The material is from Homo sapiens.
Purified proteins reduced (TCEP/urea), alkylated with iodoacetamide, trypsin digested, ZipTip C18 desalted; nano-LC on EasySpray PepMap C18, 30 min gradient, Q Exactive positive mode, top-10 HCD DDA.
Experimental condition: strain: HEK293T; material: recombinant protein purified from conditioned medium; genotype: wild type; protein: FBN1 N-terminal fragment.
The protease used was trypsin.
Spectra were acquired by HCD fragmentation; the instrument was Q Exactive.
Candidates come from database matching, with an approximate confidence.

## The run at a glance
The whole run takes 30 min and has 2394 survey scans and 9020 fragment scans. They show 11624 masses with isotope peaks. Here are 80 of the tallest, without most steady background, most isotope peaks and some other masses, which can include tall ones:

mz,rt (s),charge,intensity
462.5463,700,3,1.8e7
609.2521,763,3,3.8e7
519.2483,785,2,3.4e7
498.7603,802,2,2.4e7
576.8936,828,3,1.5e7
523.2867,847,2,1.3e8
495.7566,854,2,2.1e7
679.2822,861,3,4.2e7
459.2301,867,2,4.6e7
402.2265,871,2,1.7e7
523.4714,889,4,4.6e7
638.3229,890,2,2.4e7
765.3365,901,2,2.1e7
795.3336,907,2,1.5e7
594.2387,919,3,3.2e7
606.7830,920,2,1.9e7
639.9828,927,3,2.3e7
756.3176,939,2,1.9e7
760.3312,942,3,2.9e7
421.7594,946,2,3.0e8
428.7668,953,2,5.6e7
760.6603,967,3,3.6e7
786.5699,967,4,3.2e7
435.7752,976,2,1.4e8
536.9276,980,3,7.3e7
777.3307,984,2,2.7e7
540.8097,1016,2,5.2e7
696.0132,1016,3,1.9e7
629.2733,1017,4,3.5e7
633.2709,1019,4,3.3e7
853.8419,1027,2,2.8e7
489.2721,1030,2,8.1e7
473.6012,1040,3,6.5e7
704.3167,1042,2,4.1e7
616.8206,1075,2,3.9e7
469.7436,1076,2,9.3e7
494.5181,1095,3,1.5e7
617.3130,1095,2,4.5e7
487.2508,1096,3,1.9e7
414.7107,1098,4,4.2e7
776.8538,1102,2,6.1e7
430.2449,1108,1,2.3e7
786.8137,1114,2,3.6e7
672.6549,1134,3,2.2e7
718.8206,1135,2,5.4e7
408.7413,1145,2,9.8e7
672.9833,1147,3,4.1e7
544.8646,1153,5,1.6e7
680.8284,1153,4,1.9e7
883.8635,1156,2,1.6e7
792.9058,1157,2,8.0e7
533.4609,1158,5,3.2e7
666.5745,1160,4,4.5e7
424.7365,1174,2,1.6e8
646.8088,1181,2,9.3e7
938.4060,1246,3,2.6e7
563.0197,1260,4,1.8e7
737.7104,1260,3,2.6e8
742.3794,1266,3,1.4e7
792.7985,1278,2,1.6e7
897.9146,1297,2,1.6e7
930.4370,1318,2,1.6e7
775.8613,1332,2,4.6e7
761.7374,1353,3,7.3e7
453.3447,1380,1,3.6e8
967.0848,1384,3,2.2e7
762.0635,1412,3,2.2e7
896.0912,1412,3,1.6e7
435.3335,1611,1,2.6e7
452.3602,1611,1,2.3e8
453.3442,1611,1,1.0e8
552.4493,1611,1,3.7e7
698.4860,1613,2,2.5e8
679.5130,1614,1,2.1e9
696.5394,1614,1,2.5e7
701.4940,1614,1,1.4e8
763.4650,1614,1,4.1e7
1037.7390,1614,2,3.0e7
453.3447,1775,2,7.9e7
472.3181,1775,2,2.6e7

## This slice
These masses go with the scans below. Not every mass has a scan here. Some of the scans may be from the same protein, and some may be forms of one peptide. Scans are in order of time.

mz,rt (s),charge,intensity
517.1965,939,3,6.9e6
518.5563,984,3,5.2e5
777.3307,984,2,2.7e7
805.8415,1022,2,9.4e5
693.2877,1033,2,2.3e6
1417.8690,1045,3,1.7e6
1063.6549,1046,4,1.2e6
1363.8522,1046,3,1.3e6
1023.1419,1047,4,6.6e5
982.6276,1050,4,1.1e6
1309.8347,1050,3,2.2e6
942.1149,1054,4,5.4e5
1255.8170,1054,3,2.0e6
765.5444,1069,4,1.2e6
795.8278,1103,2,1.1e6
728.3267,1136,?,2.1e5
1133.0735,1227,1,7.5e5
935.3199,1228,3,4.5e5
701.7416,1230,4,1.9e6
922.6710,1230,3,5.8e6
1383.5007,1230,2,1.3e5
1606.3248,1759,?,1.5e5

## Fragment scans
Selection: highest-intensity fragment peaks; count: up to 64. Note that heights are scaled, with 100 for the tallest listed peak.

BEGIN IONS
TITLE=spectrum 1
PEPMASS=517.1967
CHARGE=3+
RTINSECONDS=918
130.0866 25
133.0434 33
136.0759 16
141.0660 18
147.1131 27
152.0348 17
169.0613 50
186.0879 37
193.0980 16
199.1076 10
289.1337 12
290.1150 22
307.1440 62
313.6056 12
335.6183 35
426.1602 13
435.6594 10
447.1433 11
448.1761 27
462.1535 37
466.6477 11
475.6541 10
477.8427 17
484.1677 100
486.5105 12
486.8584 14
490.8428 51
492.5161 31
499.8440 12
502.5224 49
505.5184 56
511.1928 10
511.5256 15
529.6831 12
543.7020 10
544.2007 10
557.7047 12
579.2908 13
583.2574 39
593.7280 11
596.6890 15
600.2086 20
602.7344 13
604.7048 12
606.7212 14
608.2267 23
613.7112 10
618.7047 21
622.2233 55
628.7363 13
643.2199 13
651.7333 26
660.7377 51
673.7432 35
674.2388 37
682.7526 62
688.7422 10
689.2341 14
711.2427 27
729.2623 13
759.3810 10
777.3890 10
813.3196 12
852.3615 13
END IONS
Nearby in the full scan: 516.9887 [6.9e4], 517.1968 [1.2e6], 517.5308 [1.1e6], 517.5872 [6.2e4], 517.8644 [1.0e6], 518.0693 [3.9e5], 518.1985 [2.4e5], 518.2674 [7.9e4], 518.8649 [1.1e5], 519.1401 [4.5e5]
Fragment annotation: y1 +K at 147.1131 | y2 +C(cam) at 307.1440 | y4 +FE at 583.2574 | y10^2 at 602.7344 | y11^2 +C(cam) at 682.7526 | b2 +GQ at 186.0879 | y1-NH3 at 130.0866 | y2-H2O at 289.1337 | y2-NH3 at 290.1150 | y9-H2O^2 at 544.2007 | y10-H2O^2 at 593.7280 | y11-H2O^2 at 673.7432 | y11-NH3^2 at 674.2388 | b2-NH3 at 169.0613 | precursor-H2O^3 at 511.1928 | precursor-NH3^3 at 511.5256 | Imm-C(cam) at 133.0434
Match: GQC(cam)VNTPGDFEC(cam)K and a calcium ion in place of two protons (+37.947 Da), position not fixed by the fragments
Confidence in the match: low, 40%
Alternative assignments: none found

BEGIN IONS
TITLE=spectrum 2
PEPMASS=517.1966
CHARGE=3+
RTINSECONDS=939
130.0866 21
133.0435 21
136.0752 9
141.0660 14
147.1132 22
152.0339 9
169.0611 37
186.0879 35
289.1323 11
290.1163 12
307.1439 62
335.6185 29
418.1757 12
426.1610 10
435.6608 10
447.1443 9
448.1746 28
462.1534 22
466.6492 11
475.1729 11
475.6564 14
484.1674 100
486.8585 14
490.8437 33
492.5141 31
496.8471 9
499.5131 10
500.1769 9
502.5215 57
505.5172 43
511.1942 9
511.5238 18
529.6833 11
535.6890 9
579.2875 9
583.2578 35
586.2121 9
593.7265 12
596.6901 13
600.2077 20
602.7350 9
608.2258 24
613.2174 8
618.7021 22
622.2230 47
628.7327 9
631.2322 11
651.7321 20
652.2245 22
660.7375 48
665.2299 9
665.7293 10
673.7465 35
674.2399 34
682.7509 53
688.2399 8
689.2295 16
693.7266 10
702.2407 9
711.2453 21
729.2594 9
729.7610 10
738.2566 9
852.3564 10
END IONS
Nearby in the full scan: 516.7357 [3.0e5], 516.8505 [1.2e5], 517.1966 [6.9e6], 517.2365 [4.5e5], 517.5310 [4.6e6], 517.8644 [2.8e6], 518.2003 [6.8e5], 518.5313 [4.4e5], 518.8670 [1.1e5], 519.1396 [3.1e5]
Fragment annotation: y1 +K at 147.1132 | y2 +C(cam) at 307.1439 | y4 +FE at 583.2578 | y10^2 at 602.7350 | y11^2 +C(cam) at 682.7509 | b2 +GQ at 186.0879 | y1-NH3 at 130.0866 | y2-H2O at 289.1323 | y2-NH3 at 290.1163 | y3-H2O at 418.1757 | y10-H2O^2 at 593.7265 | y11-H2O^2 at 673.7465 | y11-NH3^2 at 674.2399 | b2-NH3 at 169.0611 | precursor-H2O^3 at 511.1942 | precursor-NH3^3 at 511.5238 | Imm-C(cam) at 133.0435
Match: GQC(cam)VNTPGDFEC(cam)K with a calcium ion in place of two protons (+37.947 Da); the site is not settled
Confidence in the match: low, 40%
Alternative assignments: none found

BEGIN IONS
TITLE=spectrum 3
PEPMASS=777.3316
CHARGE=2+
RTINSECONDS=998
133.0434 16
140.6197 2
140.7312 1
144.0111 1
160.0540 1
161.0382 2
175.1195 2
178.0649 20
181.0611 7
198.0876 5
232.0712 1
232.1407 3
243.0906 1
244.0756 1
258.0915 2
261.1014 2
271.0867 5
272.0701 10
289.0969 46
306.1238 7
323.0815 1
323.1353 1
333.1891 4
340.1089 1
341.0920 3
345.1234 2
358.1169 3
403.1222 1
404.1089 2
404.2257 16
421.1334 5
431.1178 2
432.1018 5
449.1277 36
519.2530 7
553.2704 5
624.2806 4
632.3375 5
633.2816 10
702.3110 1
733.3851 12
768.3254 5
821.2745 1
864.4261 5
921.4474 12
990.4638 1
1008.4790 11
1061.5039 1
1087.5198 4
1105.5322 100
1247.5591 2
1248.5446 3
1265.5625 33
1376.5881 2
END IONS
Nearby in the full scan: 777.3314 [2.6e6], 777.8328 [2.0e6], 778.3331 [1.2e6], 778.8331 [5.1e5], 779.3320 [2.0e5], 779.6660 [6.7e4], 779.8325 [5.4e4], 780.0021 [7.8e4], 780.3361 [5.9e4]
Fragment annotation: y1 +R at 175.1195 | y2 +G at 232.1407 | y3 +T at 333.1891 | y4 +A at 404.2257 | y5 +D at 519.2530 | y6 +L at 632.3375 | y7 +T at 733.3851 | y8 +M at 864.4261 | y9 +G at 921.4474 | y10 +S at 1008.4790 | y11 +P at 1105.5322 | y11^2 at 553.2704 | y12 +C(cam) at 1265.5625 | y12^2 at 633.2816 | b2 +C(cam)Q at 289.0969 | b3 +C(cam) at 449.1277 | b7 at 821.2745 | y10-H2O at 990.4638 | y11-H2O at 1087.5198 | y12-H2O at 1247.5591 | y12-NH3 at 1248.5446 | y12-H2O^2 at 624.2806 | y13-NH3 at 1376.5881 | b2-H2O at 271.0867 | b2-NH3 at 272.0701 | b3-H2O at 431.1178 | b3-NH3 at 432.1018 | a1 at 133.0434 | a2 at 261.1014 | a3 at 421.1334 | precursor-H2O^2 at 768.3254 | int C(cam)P at 258.0915 | int C(cam)PS at 345.1234
Match: C(cam)QC(cam)PSGMTLDATGR
Confidence in the match: very high, 99%
Alternative assignments: none found

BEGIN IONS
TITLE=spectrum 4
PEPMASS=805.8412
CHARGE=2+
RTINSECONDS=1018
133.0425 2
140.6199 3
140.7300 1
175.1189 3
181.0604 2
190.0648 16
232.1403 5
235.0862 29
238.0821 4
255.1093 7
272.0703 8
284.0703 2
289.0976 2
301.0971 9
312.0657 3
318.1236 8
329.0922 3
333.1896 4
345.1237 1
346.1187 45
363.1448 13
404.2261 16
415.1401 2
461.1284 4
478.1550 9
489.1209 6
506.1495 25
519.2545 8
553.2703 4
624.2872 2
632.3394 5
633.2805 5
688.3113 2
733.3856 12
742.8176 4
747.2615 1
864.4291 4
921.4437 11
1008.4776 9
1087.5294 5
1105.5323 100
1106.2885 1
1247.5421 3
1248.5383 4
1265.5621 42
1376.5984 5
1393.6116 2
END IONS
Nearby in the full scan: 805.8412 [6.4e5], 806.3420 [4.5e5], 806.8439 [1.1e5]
Relative to scan 3, this peptide measures about 57.02 Da heavier. The peaks in common include scan 3's y7, y8, y9, y10, y11, y11^2, y12 and y12^2. Shifted by that mass: that scan's b2 to 346.1187, b3 to 506.1495.
Fragment annotation: y1 +R at 175.1189 | y2 +G at 232.1403 | y3 +T at 333.1896 | y4 +A at 404.2261 | y5 +D at 519.2545 | y6 +L at 632.3394 | y7 +T at 733.3856 | y8 +M at 864.4291 | y9 +G at 921.4437 | y10 +S at 1008.4776 | y11 +P at 1105.5323 | y11^2 at 553.2703 | y12 +C(cam) at 1265.5621 | y12^2 at 633.2805 | y13 +Q at 1393.6116 | b2 +(cam)-C(cam)Q at 346.1187 | b3 +C(cam) at 506.1495 | b6 +PSG at 747.2615 | y11-H2O at 1087.5294 | y12-H2O at 1247.5421 | y12-NH3 at 1248.5383 | y12-H2O^2 at 624.2872 | y13-NH3 at 1376.5984 | y13-H2O^2 at 688.3113 | b2-NH3 at 329.0922 | b3-NH3 at 489.1209 | a1 at 190.0648 | a2 at 318.1236 | a3 at 478.1550 | int QC(cam) at 289.0976 | int C(cam)PS at 345.1237 | Imm-C(cam) at 133.0425
Match: (cam)-C(cam)QC(cam)PSGMTLDATGR
Confidence in the match: high, 90%
Alternative assignments: none found

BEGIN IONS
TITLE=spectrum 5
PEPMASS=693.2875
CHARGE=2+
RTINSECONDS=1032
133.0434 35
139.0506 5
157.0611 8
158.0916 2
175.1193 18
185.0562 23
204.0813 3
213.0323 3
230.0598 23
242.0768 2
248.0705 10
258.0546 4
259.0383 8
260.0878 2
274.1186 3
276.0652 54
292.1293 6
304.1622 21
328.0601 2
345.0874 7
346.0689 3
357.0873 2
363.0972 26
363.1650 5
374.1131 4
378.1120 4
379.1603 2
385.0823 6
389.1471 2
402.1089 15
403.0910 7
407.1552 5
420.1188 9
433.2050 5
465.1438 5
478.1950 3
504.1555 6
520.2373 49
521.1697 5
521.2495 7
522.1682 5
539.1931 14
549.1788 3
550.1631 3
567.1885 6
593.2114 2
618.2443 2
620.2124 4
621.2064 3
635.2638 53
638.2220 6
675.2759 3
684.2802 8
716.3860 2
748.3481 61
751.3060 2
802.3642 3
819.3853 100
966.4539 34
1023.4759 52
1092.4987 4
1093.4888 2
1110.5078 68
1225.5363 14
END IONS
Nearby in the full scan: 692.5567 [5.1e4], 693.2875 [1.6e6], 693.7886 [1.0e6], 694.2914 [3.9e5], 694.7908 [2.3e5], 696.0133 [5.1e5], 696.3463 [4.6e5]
Fragment annotation: y1 +R at 175.1193 | y2 +E at 304.1622 | y3 +E at 433.2050 | y4 +S at 520.2373 | y5 +D at 635.2638 | y6 +L at 748.3481 | y7 +A at 819.3853 | y8 +F at 966.4539 | y9 +G at 1023.4759 | y10 +S at 1110.5078 | y11 +D at 1225.5363 | b2 +C(cam)D at 276.0652 | b3 +S at 363.0972 | b4 +G at 420.1188 | b5 +F at 567.1885 | b6 +A at 638.2220 | b7 +L at 751.3060 | y1-NH3 at 158.0916 | y7-NH3 at 802.3642 | y10-H2O at 1092.4987 | y10-NH3 at 1093.4888 | b2-H2O at 258.0546 | b3-H2O at 345.0874 | b4-H2O at 402.1089 | b5-H2O at 549.1788 | b6-H2O at 620.2124 | a1 at 133.0434 | a2 at 248.0705 | a5 at 539.1931 | precursor-H2O^2 at 684.2802 | int DSG-H2O at 242.0768 | int DSG at 260.0878 | int SGF-H2O at 274.1186 | int SGF at 292.1293 | int SGFA at 363.1650 | int DSGF at 407.1552
Match: C(cam)DSGFALDSEER
Confidence in the match: very high, 99%
Alternative assignments: none found

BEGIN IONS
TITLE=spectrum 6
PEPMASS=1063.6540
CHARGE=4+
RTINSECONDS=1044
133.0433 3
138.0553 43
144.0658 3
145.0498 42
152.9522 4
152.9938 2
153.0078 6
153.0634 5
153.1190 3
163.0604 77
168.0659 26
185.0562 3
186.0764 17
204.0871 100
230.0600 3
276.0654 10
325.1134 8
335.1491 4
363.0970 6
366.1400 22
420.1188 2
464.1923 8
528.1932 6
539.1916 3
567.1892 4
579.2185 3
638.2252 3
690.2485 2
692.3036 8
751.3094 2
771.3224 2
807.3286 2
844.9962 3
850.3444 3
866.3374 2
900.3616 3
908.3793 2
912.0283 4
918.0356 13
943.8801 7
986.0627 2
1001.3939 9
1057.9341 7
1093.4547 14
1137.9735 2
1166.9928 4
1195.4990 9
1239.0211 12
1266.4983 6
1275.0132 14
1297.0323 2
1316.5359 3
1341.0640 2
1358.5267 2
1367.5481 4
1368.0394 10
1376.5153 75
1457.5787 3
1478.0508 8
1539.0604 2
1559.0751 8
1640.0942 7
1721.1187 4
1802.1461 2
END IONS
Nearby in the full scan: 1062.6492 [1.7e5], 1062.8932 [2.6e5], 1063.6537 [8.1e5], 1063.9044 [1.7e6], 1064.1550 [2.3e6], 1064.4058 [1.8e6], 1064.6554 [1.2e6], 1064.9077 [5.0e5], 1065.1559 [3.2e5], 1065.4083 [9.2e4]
Fragment annotation: y2 +C(cam)R at 335.1491 | y3 +E at 464.1923 | y4 +D at 579.2185 | y5 +I at 692.3036 | y6 +D at 807.3286 | y7 +T at 908.3793 | b2 +C(cam)D at 276.0654 | b3 +S at 363.0970 | b4 +G at 420.1188 | b5 +F at 567.1892 | b6 +A at 638.2252 | b7 +L at 751.3094 | b8 +D at 866.3374 | b12 at 1367.5481 | a1 at 133.0433 | a5 at 539.1916 | HexNAc fragment oxonium at 138.0553 | HexNAc fragment oxonium at 144.0658 | HexNAc-2H2O oxonium at 168.0659 | HexNAc-H2O oxonium at 186.0764 | HexNAc oxonium at 204.0871 | HexHexNAc oxonium at 366.1400 | Hex2HexNAc oxonium at 528.1932 | Y0^3 at 850.3444 | Y1^3 at 918.0356 | Y0^2 at 1275.0132
Match: C(cam)DSGFALDSEERN(HexNAc2Hex8)C(cam)TDIDEC(cam)R
Confidence in the match: high, 90%
Alternative assignments: none found

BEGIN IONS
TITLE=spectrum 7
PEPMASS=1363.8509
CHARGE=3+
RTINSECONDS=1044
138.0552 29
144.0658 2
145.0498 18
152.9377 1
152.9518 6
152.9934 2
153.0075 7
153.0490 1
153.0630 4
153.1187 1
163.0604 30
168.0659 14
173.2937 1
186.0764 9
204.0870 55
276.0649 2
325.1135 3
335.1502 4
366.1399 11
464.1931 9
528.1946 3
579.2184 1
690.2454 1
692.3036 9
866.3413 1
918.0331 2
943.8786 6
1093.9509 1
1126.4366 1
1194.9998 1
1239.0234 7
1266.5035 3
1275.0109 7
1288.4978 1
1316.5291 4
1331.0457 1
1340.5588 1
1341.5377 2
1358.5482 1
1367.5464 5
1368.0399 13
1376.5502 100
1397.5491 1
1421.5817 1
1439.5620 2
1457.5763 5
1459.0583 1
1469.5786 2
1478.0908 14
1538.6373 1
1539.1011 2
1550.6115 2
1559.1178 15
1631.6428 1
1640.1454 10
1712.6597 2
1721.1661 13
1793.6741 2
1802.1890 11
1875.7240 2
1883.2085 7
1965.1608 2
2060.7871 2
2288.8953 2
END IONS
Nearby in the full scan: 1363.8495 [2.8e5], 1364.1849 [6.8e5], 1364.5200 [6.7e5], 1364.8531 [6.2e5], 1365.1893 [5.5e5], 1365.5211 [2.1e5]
Fragment annotation: y2 +C(cam)R at 335.1502 | y3 +E at 464.1931 | y4 +D at 579.2184 | y5 +I at 692.3036 | y18^2 at 1093.9509 | y20^2 +DS at 1194.9998 | b2 +C(cam)D at 276.0649 | b8 at 866.3413 | b12 at 1367.5464 | HexNAc fragment oxonium at 138.0552 | HexNAc fragment oxonium at 144.0658 | HexNAc-2H2O oxonium at 168.0659 | HexNAc-H2O oxonium at 186.0764 | HexNAc oxonium at 204.0870 | HexHexNAc oxonium at 366.1399 | Hex2HexNAc oxonium at 528.1946 | Y1^3 at 918.0331 | Y0^2 at 1275.0109 | Y1^2 at 1376.5502 | Y2^2 at 1478.0908 | Y3^2 at 1559.1178 | Y4^2 at 1640.1454 | Y5^2 at 1721.1661
Match: C(cam)DSGFALDSEERN(HexNAc2Hex7)C(cam)TDIDEC(cam)R
Confidence in the match: high, 90%
Alternative assignments: none found

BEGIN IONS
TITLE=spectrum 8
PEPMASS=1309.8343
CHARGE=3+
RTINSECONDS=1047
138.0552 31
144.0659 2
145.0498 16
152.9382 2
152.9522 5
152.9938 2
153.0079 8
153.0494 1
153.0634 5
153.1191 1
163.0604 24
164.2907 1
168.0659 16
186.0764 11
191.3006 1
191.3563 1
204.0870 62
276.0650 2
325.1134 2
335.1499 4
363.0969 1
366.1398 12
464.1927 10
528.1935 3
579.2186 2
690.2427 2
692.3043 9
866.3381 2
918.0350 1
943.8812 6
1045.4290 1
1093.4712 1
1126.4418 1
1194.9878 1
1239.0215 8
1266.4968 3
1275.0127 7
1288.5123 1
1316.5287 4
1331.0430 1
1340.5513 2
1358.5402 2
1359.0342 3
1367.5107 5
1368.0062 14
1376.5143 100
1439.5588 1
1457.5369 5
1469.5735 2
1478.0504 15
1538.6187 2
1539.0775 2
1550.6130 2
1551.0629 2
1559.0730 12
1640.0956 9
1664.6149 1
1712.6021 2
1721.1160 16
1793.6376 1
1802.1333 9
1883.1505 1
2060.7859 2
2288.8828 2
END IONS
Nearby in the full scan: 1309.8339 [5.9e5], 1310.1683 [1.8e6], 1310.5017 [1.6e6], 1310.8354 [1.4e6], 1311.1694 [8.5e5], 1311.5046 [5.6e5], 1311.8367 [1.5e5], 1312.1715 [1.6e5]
Fragment annotation: y2 +C(cam)R at 335.1499 | y3 +E at 464.1927 | y4 +D at 579.2186 | y5 +I at 692.3043 | y20^2 at 1194.9878 | b2 +C(cam)D at 276.0650 | b3 +S at 363.0969 | b8 at 866.3381 | HexNAc fragment oxonium at 138.0552 | HexNAc fragment oxonium at 144.0659 | HexNAc-2H2O oxonium at 168.0659 | HexNAc-H2O oxonium at 186.0764 | HexNAc oxonium at 204.0870 | HexHexNAc oxonium at 366.1398 | Hex2HexNAc oxonium at 528.1935 | Y1^3 at 918.0350 | Y0^2 at 1275.0127
Match: C(cam)DSGFALDSEERN(HexNAc2Hex6)C(cam)TDIDEC(cam)R
Confidence in the match: high, 90%
Alternative assignments: none found

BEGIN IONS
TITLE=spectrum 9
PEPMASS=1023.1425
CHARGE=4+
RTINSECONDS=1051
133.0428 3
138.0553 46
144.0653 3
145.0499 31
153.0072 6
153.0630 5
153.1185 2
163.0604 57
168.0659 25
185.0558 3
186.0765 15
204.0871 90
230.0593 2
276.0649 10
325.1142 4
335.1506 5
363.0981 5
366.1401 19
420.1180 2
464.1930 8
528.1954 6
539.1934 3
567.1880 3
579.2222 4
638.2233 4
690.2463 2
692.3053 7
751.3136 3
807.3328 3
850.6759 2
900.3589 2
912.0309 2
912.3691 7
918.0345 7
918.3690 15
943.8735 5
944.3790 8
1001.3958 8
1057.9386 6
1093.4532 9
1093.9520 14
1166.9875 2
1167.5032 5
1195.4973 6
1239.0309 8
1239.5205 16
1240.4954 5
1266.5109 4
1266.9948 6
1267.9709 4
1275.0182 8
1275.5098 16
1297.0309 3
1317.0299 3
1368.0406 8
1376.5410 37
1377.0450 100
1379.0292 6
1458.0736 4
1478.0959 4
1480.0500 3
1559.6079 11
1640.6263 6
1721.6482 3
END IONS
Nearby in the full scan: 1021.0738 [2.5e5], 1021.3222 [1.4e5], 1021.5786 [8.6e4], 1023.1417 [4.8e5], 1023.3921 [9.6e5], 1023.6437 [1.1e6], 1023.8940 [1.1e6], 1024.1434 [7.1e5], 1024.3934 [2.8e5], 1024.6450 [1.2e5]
Fragment annotation: y2 +C(cam)R at 335.1506 | y3 +E at 464.1930 | y4 +D at 579.2222 | y5 +I at 692.3053 | y6 +D at 807.3328 | y18^2 at 1093.9520 | b2 +C(cam)D at 276.0649 | b3 +S at 363.0981 | b4 +G at 420.1180 | b5 +F at 567.1880 | b6 +A at 638.2233 | b7 +L at 751.3136 | a1 at 133.0428 | a5 at 539.1934 | HexNAc fragment oxonium at 138.0553 | HexNAc fragment oxonium at 144.0653 | HexNAc-2H2O oxonium at 168.0659 | HexNAc-H2O oxonium at 186.0765 | HexNAc oxonium at 204.0871 | HexHexNAc oxonium at 366.1401 | Hex2HexNAc oxonium at 528.1954 | Y1^3 at 918.0345 | Y0^2 at 1275.0182 | Y1^2 at 1376.5410 | Y2^2 at 1478.0959 | Y1^3 13C at 918.3690 | Y0^2 13C at 1275.5098 | Y1^2 13C at 1377.0450
Match: C(cam)DSGFALDSEERN(HexNAc2Hex7)C(cam)TDIDEC(cam)R
Confidence in the match: high, 90%
Alternative assignments: none found

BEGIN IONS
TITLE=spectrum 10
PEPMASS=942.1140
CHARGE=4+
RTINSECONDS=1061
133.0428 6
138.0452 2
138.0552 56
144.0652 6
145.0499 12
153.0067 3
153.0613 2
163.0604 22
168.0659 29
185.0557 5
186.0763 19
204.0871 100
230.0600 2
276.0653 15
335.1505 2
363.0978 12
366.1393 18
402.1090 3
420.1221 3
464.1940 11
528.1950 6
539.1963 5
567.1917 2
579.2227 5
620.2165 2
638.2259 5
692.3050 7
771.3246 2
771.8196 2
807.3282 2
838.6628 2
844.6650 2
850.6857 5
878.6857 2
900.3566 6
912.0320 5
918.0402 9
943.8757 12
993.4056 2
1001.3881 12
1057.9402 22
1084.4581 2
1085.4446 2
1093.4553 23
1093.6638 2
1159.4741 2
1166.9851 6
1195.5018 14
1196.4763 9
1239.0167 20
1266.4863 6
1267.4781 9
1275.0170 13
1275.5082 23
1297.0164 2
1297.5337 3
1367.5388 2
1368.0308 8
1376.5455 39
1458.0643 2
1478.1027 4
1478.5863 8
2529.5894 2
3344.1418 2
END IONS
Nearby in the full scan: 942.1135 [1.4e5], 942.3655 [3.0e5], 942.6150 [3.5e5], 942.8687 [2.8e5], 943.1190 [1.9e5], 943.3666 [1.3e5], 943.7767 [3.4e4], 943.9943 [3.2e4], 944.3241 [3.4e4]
Fragment annotation: y2 +C(cam)R at 335.1505 | y3 +E at 464.1940 | y4 +D at 579.2227 | y5 +I at 692.3050 | y6 +D at 807.3282 | b2 +C(cam)D at 276.0653 | b3 +S at 363.0978 | b4 +G at 420.1221 | b5 +F at 567.1917 | b6 +A at 638.2259 | y18-NH3^2 at 1085.4446 | b4-H2O at 402.1090 | b6-H2O at 620.2165 | a1 at 133.0428 | a5 at 539.1963 | HexNAc fragment oxonium at 138.0552 | HexNAc fragment oxonium at 144.0652 | HexNAc-2H2O oxonium at 168.0659 | HexNAc-H2O oxonium at 186.0763 | HexNAc oxonium at 204.0871 | HexHexNAc oxonium at 366.1393 | Hex2HexNAc oxonium at 528.1950 | Y1^3 at 918.0402 | Y0^2 at 1275.0170 | Y1^2 at 1376.5455 | Y0^2 13C at 1275.5082
Match: C(cam)DSGFALDSEERN(HexNAc2Hex5)C(cam)TDIDEC(cam)R
Confidence in the match: high, 90%
Alternative assignments: none found

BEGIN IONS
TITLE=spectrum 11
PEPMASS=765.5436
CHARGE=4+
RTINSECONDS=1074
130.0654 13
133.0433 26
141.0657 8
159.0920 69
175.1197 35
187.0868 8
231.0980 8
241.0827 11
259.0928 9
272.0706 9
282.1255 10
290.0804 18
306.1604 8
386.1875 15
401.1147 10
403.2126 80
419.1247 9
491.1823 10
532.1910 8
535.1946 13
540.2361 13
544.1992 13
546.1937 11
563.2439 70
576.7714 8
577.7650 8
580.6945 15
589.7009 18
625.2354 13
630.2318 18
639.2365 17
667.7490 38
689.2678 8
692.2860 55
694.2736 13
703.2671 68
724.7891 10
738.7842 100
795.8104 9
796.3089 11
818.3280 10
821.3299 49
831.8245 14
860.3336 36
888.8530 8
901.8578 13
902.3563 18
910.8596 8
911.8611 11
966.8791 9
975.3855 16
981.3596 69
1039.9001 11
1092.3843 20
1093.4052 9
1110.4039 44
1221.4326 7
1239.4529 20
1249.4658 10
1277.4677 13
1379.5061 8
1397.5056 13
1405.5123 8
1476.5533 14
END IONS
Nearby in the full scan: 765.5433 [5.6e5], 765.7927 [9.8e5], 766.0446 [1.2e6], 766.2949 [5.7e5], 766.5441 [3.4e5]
Fragment annotation: y1 +R at 175.1197 | y2 +M at 306.1604 | y3 +P at 403.2126 | y4 +C(cam) at 563.2439 | y4^2 at 282.1255 | y5 +E at 692.2860 | y6 +E at 821.3299 | y7 +C(cam) at 981.3596 | y7^2 at 491.1823 | y8 +E at 1110.4039 | y9 +E at 1239.4529 | y11 +GT at 1397.5056 | b4 at 540.2361 | b9^2 at 589.7009 | b10 +V at 1277.4677 | b10^2 at 639.2365 | b11^2 +G at 667.7490 | b12^2 +A at 703.2671 | b13 +A at 1476.5533 | b13^2 at 738.7842 | b14^2 +W at 831.8245 | b15^2 +G at 860.3336 | b16^2 +T at 910.8596 | b17^2 +E at 975.3855 | b18^2 +E at 1039.9001 | y3-NH3 at 386.1875 | y8-H2O at 1092.3843 | y9-H2O at 1221.4326 | y11-H2O at 1379.5061 | b9-H2O^2 at 580.6945 | b10-H2O^2 at 630.2318 | b16-H2O^2 at 901.8578 | a10 at 1249.4658 | int TE at 231.0980 | int EE-H2O at 241.0827 | int EE at 259.0928 | int EC(cam)-H2O at 272.0706 | int EC(cam) at 290.0804 | int EEC(cam)-H2O at 401.1147 | int EEC(cam) at 419.1247 | Imm-C(cam) at 133.0433 | Imm-W at 159.0920 | b16-H2O^2 13C at 902.3563
Match: HRMDAC(cam)C(cam)C(cam)SVGAAWGTEEC(cam)EEC(cam)PMR
Confidence in the match: very high, 99%
Alternative assignments: none found

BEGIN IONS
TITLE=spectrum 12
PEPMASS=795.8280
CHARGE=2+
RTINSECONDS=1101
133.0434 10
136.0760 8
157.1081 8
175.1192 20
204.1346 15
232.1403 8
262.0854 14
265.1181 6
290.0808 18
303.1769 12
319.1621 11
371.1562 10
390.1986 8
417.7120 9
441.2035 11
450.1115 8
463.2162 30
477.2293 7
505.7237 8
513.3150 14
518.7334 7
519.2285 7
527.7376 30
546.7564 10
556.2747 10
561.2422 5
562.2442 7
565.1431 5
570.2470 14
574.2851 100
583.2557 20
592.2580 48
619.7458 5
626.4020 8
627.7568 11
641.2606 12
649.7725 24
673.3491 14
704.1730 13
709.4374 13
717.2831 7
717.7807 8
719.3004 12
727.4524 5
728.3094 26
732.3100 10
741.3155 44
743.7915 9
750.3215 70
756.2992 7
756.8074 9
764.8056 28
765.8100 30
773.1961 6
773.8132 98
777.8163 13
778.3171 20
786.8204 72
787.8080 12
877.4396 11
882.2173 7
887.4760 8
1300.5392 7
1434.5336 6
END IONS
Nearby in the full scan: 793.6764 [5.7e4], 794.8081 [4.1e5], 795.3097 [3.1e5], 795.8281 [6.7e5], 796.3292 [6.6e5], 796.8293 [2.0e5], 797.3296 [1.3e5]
Fragment annotation: no ion series assigned
Match: unidentified

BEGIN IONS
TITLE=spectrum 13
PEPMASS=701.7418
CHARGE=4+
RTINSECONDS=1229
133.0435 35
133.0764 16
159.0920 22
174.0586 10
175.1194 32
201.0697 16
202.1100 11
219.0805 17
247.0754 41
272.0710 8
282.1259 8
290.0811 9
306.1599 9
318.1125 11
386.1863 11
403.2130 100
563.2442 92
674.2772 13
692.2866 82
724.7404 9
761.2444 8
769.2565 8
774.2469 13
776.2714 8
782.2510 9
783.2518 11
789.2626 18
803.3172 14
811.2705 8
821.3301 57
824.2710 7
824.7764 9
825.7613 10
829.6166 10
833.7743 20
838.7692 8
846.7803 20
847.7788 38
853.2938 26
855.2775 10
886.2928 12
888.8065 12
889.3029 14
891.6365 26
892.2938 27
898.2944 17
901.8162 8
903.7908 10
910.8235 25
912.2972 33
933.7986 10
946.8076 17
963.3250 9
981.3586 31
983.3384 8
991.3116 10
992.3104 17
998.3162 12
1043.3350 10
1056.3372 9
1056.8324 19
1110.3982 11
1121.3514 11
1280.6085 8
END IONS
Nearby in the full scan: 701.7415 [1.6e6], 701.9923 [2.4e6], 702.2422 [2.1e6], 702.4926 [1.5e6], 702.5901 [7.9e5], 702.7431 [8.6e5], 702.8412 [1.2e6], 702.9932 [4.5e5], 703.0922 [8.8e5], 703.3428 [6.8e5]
Compared with scan 11, the neutral mass is about 255.21 Da lighter. Shared peaks include that scan's y2, y3, y4, y4^2, y5, y6, y7 and y8.
Fragment annotation: y1 +R at 175.1194 | y2 +M at 306.1599 | y3 +P at 403.2130 | y3^2 at 202.1100 | y4 +C(cam) at 563.2442 | y4^2 at 282.1259 | y5 +E at 692.2866 | y6 +E at 821.3301 | y7 +C(cam) at 981.3586 | y8 +E at 1110.3982 | y15^2 at 910.8235 | b2 +MD at 247.0754 | b3 +A at 318.1125 | y3-NH3 at 386.1863 | y5-H2O at 674.2772 | y6-H2O at 803.3172 | y15-H2O^2 at 901.8162 | a2 at 219.0805 | int EC(cam)-H2O at 272.0710 | int EC(cam) at 290.0811 | Imm-C(cam) at 133.0435 | Imm-W at 159.0920
Match: MDAC(cam)C(cam)C(cam)SVGAAWGTEEC(cam)EEC(cam)PMR + a potassium ion in place of a proton (+37.956 Da) (site open)
Confidence in the match: high, 90%
Alternative assignments: none found

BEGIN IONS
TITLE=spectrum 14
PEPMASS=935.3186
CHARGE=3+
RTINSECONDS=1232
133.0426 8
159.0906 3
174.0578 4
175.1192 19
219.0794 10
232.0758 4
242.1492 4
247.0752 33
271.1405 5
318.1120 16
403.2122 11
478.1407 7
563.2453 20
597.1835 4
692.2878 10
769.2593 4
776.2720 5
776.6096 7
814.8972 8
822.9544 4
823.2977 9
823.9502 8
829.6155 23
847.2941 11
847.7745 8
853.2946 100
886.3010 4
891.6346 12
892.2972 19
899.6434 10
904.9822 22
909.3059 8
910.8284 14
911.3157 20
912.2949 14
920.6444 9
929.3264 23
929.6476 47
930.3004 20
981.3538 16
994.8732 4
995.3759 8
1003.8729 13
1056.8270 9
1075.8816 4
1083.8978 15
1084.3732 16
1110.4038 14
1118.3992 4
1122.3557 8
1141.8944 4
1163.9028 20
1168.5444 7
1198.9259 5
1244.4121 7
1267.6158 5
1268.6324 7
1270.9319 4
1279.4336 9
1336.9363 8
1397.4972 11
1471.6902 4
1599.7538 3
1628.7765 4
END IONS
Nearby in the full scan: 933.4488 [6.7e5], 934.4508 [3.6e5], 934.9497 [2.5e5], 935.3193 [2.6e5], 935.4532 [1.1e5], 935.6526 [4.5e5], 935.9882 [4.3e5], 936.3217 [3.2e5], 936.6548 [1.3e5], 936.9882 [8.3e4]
The same neutral mass as scan 13, in a different charge state and at about the same time. A modification may sit on another residue here, which would move the fragments between the two sites. The peaks in common include that scan's b3, y1, y3, y4, y5, y7, y8 and y15^2.
Fragment annotation: y1 +R at 175.1192 | y3 +PM at 403.2122 | y4 +C(cam) at 563.2453 | y5 +E at 692.2878 | y7 +C(cam)E at 981.3538 | y8 +E at 1110.4038 | y15^2 at 910.8284 | y17^2 +SV at 1003.8729 | y18^2 +C(cam) at 1083.8978 | y19^2 +C(cam) at 1163.9028 | y20^3 +C(cam) at 829.6155 | y21^2 +A at 1279.4336 | y21^3 at 853.2946 | y22^2 +D at 1336.9363 | y22^3 at 891.6346 | b2 +MD at 247.0752 | b3 +A at 318.1120 | b4 +C(cam) at 478.1407 | y17-H2O^2 at 994.8732 | y21-NH3^2 at 1270.9319 | a2 at 219.0794 | precursor-H2O^3 at 929.3264 | precursor-NH3^3 at 929.6476 | int AC(cam) at 232.0758 | Imm-C(cam) at 133.0426 | Imm-W at 159.0906 | y17-H2O^2 13C at 995.3759
Match: MDAC(cam)C(cam)C(cam)SVGAAWGTEEC(cam)EEC(cam)PMR plus a calcium ion in place of two protons (+37.947 Da), site not determined
Confidence in the match: high, 90%
Alternative assignments: none found

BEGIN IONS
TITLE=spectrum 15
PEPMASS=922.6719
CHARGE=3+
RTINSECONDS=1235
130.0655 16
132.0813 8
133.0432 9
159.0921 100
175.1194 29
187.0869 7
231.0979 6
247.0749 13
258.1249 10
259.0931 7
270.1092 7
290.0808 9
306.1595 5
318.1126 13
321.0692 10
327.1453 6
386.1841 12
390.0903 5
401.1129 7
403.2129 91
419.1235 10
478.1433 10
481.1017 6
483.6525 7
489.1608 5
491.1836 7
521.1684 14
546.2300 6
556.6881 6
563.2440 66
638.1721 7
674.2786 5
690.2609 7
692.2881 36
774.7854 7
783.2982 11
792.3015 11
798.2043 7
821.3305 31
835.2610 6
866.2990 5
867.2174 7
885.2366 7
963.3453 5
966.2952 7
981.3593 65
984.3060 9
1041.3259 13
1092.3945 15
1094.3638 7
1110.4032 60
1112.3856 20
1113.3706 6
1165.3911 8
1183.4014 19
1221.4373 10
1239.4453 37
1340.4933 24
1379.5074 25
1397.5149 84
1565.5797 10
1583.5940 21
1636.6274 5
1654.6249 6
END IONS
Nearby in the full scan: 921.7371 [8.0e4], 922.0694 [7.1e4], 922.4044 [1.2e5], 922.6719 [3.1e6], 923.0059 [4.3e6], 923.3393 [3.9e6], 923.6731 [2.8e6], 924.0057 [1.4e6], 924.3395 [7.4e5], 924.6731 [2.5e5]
Compared with scan 14, the neutral mass is about 37.94 Da lighter. Recurring here: scan 14's b3, b4, y1, y3, y4, y5, y7 and y8.
Fragment annotation: y1 +R at 175.1194 | y2 +M at 306.1595 | y3 +P at 403.2129 | y4 +C(cam) at 563.2440 | y5 +E at 692.2881 | y6 +E at 821.3305 | y7 +C(cam) at 981.3593 | y7^2 at 491.1836 | y8 +E at 1110.4032 | y9 +E at 1239.4453 | y10 +T at 1340.4933 | y11 +G at 1397.5149 | y12 +W at 1583.5940 | y12^2 at 792.3015 | y13 +A at 1654.6249 | b2 +MD at 247.0749 | b3 +A at 318.1126 | b4 +C(cam) at 478.1433 | b5 +C(cam) at 638.1721 | b6 +C(cam) at 798.2043 | b7 +S at 885.2366 | b8 +V at 984.3060 | b9 +G at 1041.3259 | b11 +AA at 1183.4014 | y3-NH3 at 386.1841 | y5-H2O at 674.2786 | y7-H2O at 963.3453 | y8-H2O at 1092.3945 | y9-H2O at 1221.4373 | y11-H2O at 1379.5074 | y11-H2O^2 at 690.2609 | y12-H2O at 1565.5797 | y12-H2O^2 at 783.2982 | y13-H2O at 1636.6274 | b8-H2O at 966.2952 | b10-H2O at 1094.3638 | b11-H2O at 1165.3911 | int TE at 231.0979 | int AW at 258.1249 | int EE at 259.0931 | int EC(cam) at 290.0808 | int C(cam)C(cam) at 321.0692 | int EEC(cam)-H2O at 401.1129 | int EEC(cam) at 419.1235 | int C(cam)C(cam)C(cam) at 481.1017 | Imm-C(cam) at 133.0432 | Imm-W at 159.0921
Match: MDAC(cam)C(cam)C(cam)SVGAAWGTEEC(cam)EEC(cam)PMR
Confidence in the match: very high, 99%
Alternative assignments: none found

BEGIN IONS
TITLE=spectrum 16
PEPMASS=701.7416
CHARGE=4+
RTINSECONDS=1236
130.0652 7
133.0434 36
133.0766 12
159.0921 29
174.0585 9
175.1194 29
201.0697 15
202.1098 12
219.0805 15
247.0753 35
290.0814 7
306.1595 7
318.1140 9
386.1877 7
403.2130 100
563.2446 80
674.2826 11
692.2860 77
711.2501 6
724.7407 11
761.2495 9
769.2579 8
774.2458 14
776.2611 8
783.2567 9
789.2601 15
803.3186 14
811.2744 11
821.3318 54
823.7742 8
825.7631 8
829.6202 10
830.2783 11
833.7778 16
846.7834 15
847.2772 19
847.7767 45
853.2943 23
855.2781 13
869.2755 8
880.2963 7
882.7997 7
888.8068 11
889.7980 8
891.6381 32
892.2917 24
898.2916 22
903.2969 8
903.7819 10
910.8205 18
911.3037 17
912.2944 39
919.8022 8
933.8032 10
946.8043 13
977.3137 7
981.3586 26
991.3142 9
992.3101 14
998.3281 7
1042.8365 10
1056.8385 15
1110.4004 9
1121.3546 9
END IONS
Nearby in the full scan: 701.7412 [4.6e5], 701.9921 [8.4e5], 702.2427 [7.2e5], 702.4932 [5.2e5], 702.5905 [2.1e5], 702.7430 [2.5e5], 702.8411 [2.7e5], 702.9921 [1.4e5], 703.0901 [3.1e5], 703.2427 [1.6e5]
The same neutral mass as scan 14, in a different charge state and at about the same time. Shared peaks include that scan's b3, y1, y3, y4, y5, y7, y8 and y15^2.
Fragment annotation: y1 +R at 175.1194 | y2 +M at 306.1595 | y3 +P at 403.2130 | y3^2 at 202.1098 | y4 +C(cam) at 563.2446 | y5 +E at 692.2860 | y6 +E at 821.3318 | y7 +C(cam) at 981.3586 | y8 +E at 1110.4004 | y12^2 at 811.2744 | y15^2 +GAA at 910.8205 | b2 +MD at 247.0753 | b3 +A at 318.1140 | y3-NH3 at 386.1877 | y6-H2O at 803.3186 | a2 at 219.0805 | int EC(cam) at 290.0814 | Imm-C(cam) at 133.0434 | Imm-W at 159.0921
Match: MDAC(cam)C(cam)C(cam)SVGAAWGTEEC(cam)EEC(cam)PMR + a calcium ion in place of two protons (+37.947 Da) (site open)
Confidence in the match: high, 90%
Alternative assignments: none found

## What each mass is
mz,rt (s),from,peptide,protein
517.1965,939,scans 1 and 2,GQC(cam)VNTPGDFEC(cam)K with a calcium ion in place of two protons (+37.947 Da); the site is not settled (only a guess),"FBN1, if the peptide is right"
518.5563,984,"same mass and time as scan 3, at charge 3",C(cam)QC(cam)PSGMTLDATGR,FBN1
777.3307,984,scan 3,C(cam)QC(cam)PSGMTLDATGR,FBN1
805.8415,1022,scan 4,(cam)-C(cam)QC(cam)PSGMTLDATGR,FBN1
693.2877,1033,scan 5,C(cam)DSGFALDSEER,FBN1
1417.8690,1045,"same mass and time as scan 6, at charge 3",C(cam)DSGFALDSEERN(HexNAc2Hex8)C(cam)TDIDEC(cam)R,FBN1
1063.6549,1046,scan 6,C(cam)DSGFALDSEERN(HexNAc2Hex8)C(cam)TDIDEC(cam)R,FBN1
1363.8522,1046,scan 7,C(cam)DSGFALDSEERN(HexNAc2Hex7)C(cam)TDIDEC(cam)R,FBN1
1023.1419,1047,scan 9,C(cam)DSGFALDSEERN(HexNAc2Hex7)C(cam)TDIDEC(cam)R,FBN1
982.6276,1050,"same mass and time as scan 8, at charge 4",C(cam)DSGFALDSEERN(HexNAc2Hex6)C(cam)TDIDEC(cam)R,FBN1
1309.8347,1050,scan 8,C(cam)DSGFALDSEERN(HexNAc2Hex6)C(cam)TDIDEC(cam)R,FBN1
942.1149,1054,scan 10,C(cam)DSGFALDSEERN(HexNAc2Hex5)C(cam)TDIDEC(cam)R,FBN1
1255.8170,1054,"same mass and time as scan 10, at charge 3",C(cam)DSGFALDSEERN(HexNAc2Hex5)C(cam)TDIDEC(cam)R,FBN1
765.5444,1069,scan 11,HRMDAC(cam)C(cam)C(cam)SVGAAWGTEEC(cam)EEC(cam)PMR,FBN1
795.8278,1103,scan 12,unassigned,-
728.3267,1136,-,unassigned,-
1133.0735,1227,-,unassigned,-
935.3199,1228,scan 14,"MDAC(cam)C(cam)C(cam)SVGAAWGTEEC(cam)EEC(cam)PMR plus a calcium ion in place of two protons (+37.947 Da), site not determined",FBN1
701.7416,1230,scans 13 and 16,MDAC(cam)C(cam)C(cam)SVGAAWGTEEC(cam)EEC(cam)PMR + a calcium ion in place of two protons (+37.947 Da) (site open),FBN1
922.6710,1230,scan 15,MDAC(cam)C(cam)C(cam)SVGAAWGTEEC(cam)EEC(cam)PMR,FBN1
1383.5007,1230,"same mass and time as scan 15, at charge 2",MDAC(cam)C(cam)C(cam)SVGAAWGTEEC(cam)EEC(cam)PMR,FBN1
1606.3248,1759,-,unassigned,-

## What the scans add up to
- Scans 3, 4, 5, 6, 7, 8, 9, 10, 11, 13, 14, 15 and 16: 5 peptides of Fibrillin-1 (FBN1, P35555). These scans cover residues 935-948, 975-999 and 1055-1075 of its 2871 residues. Scans 1 and 2 may belong here too.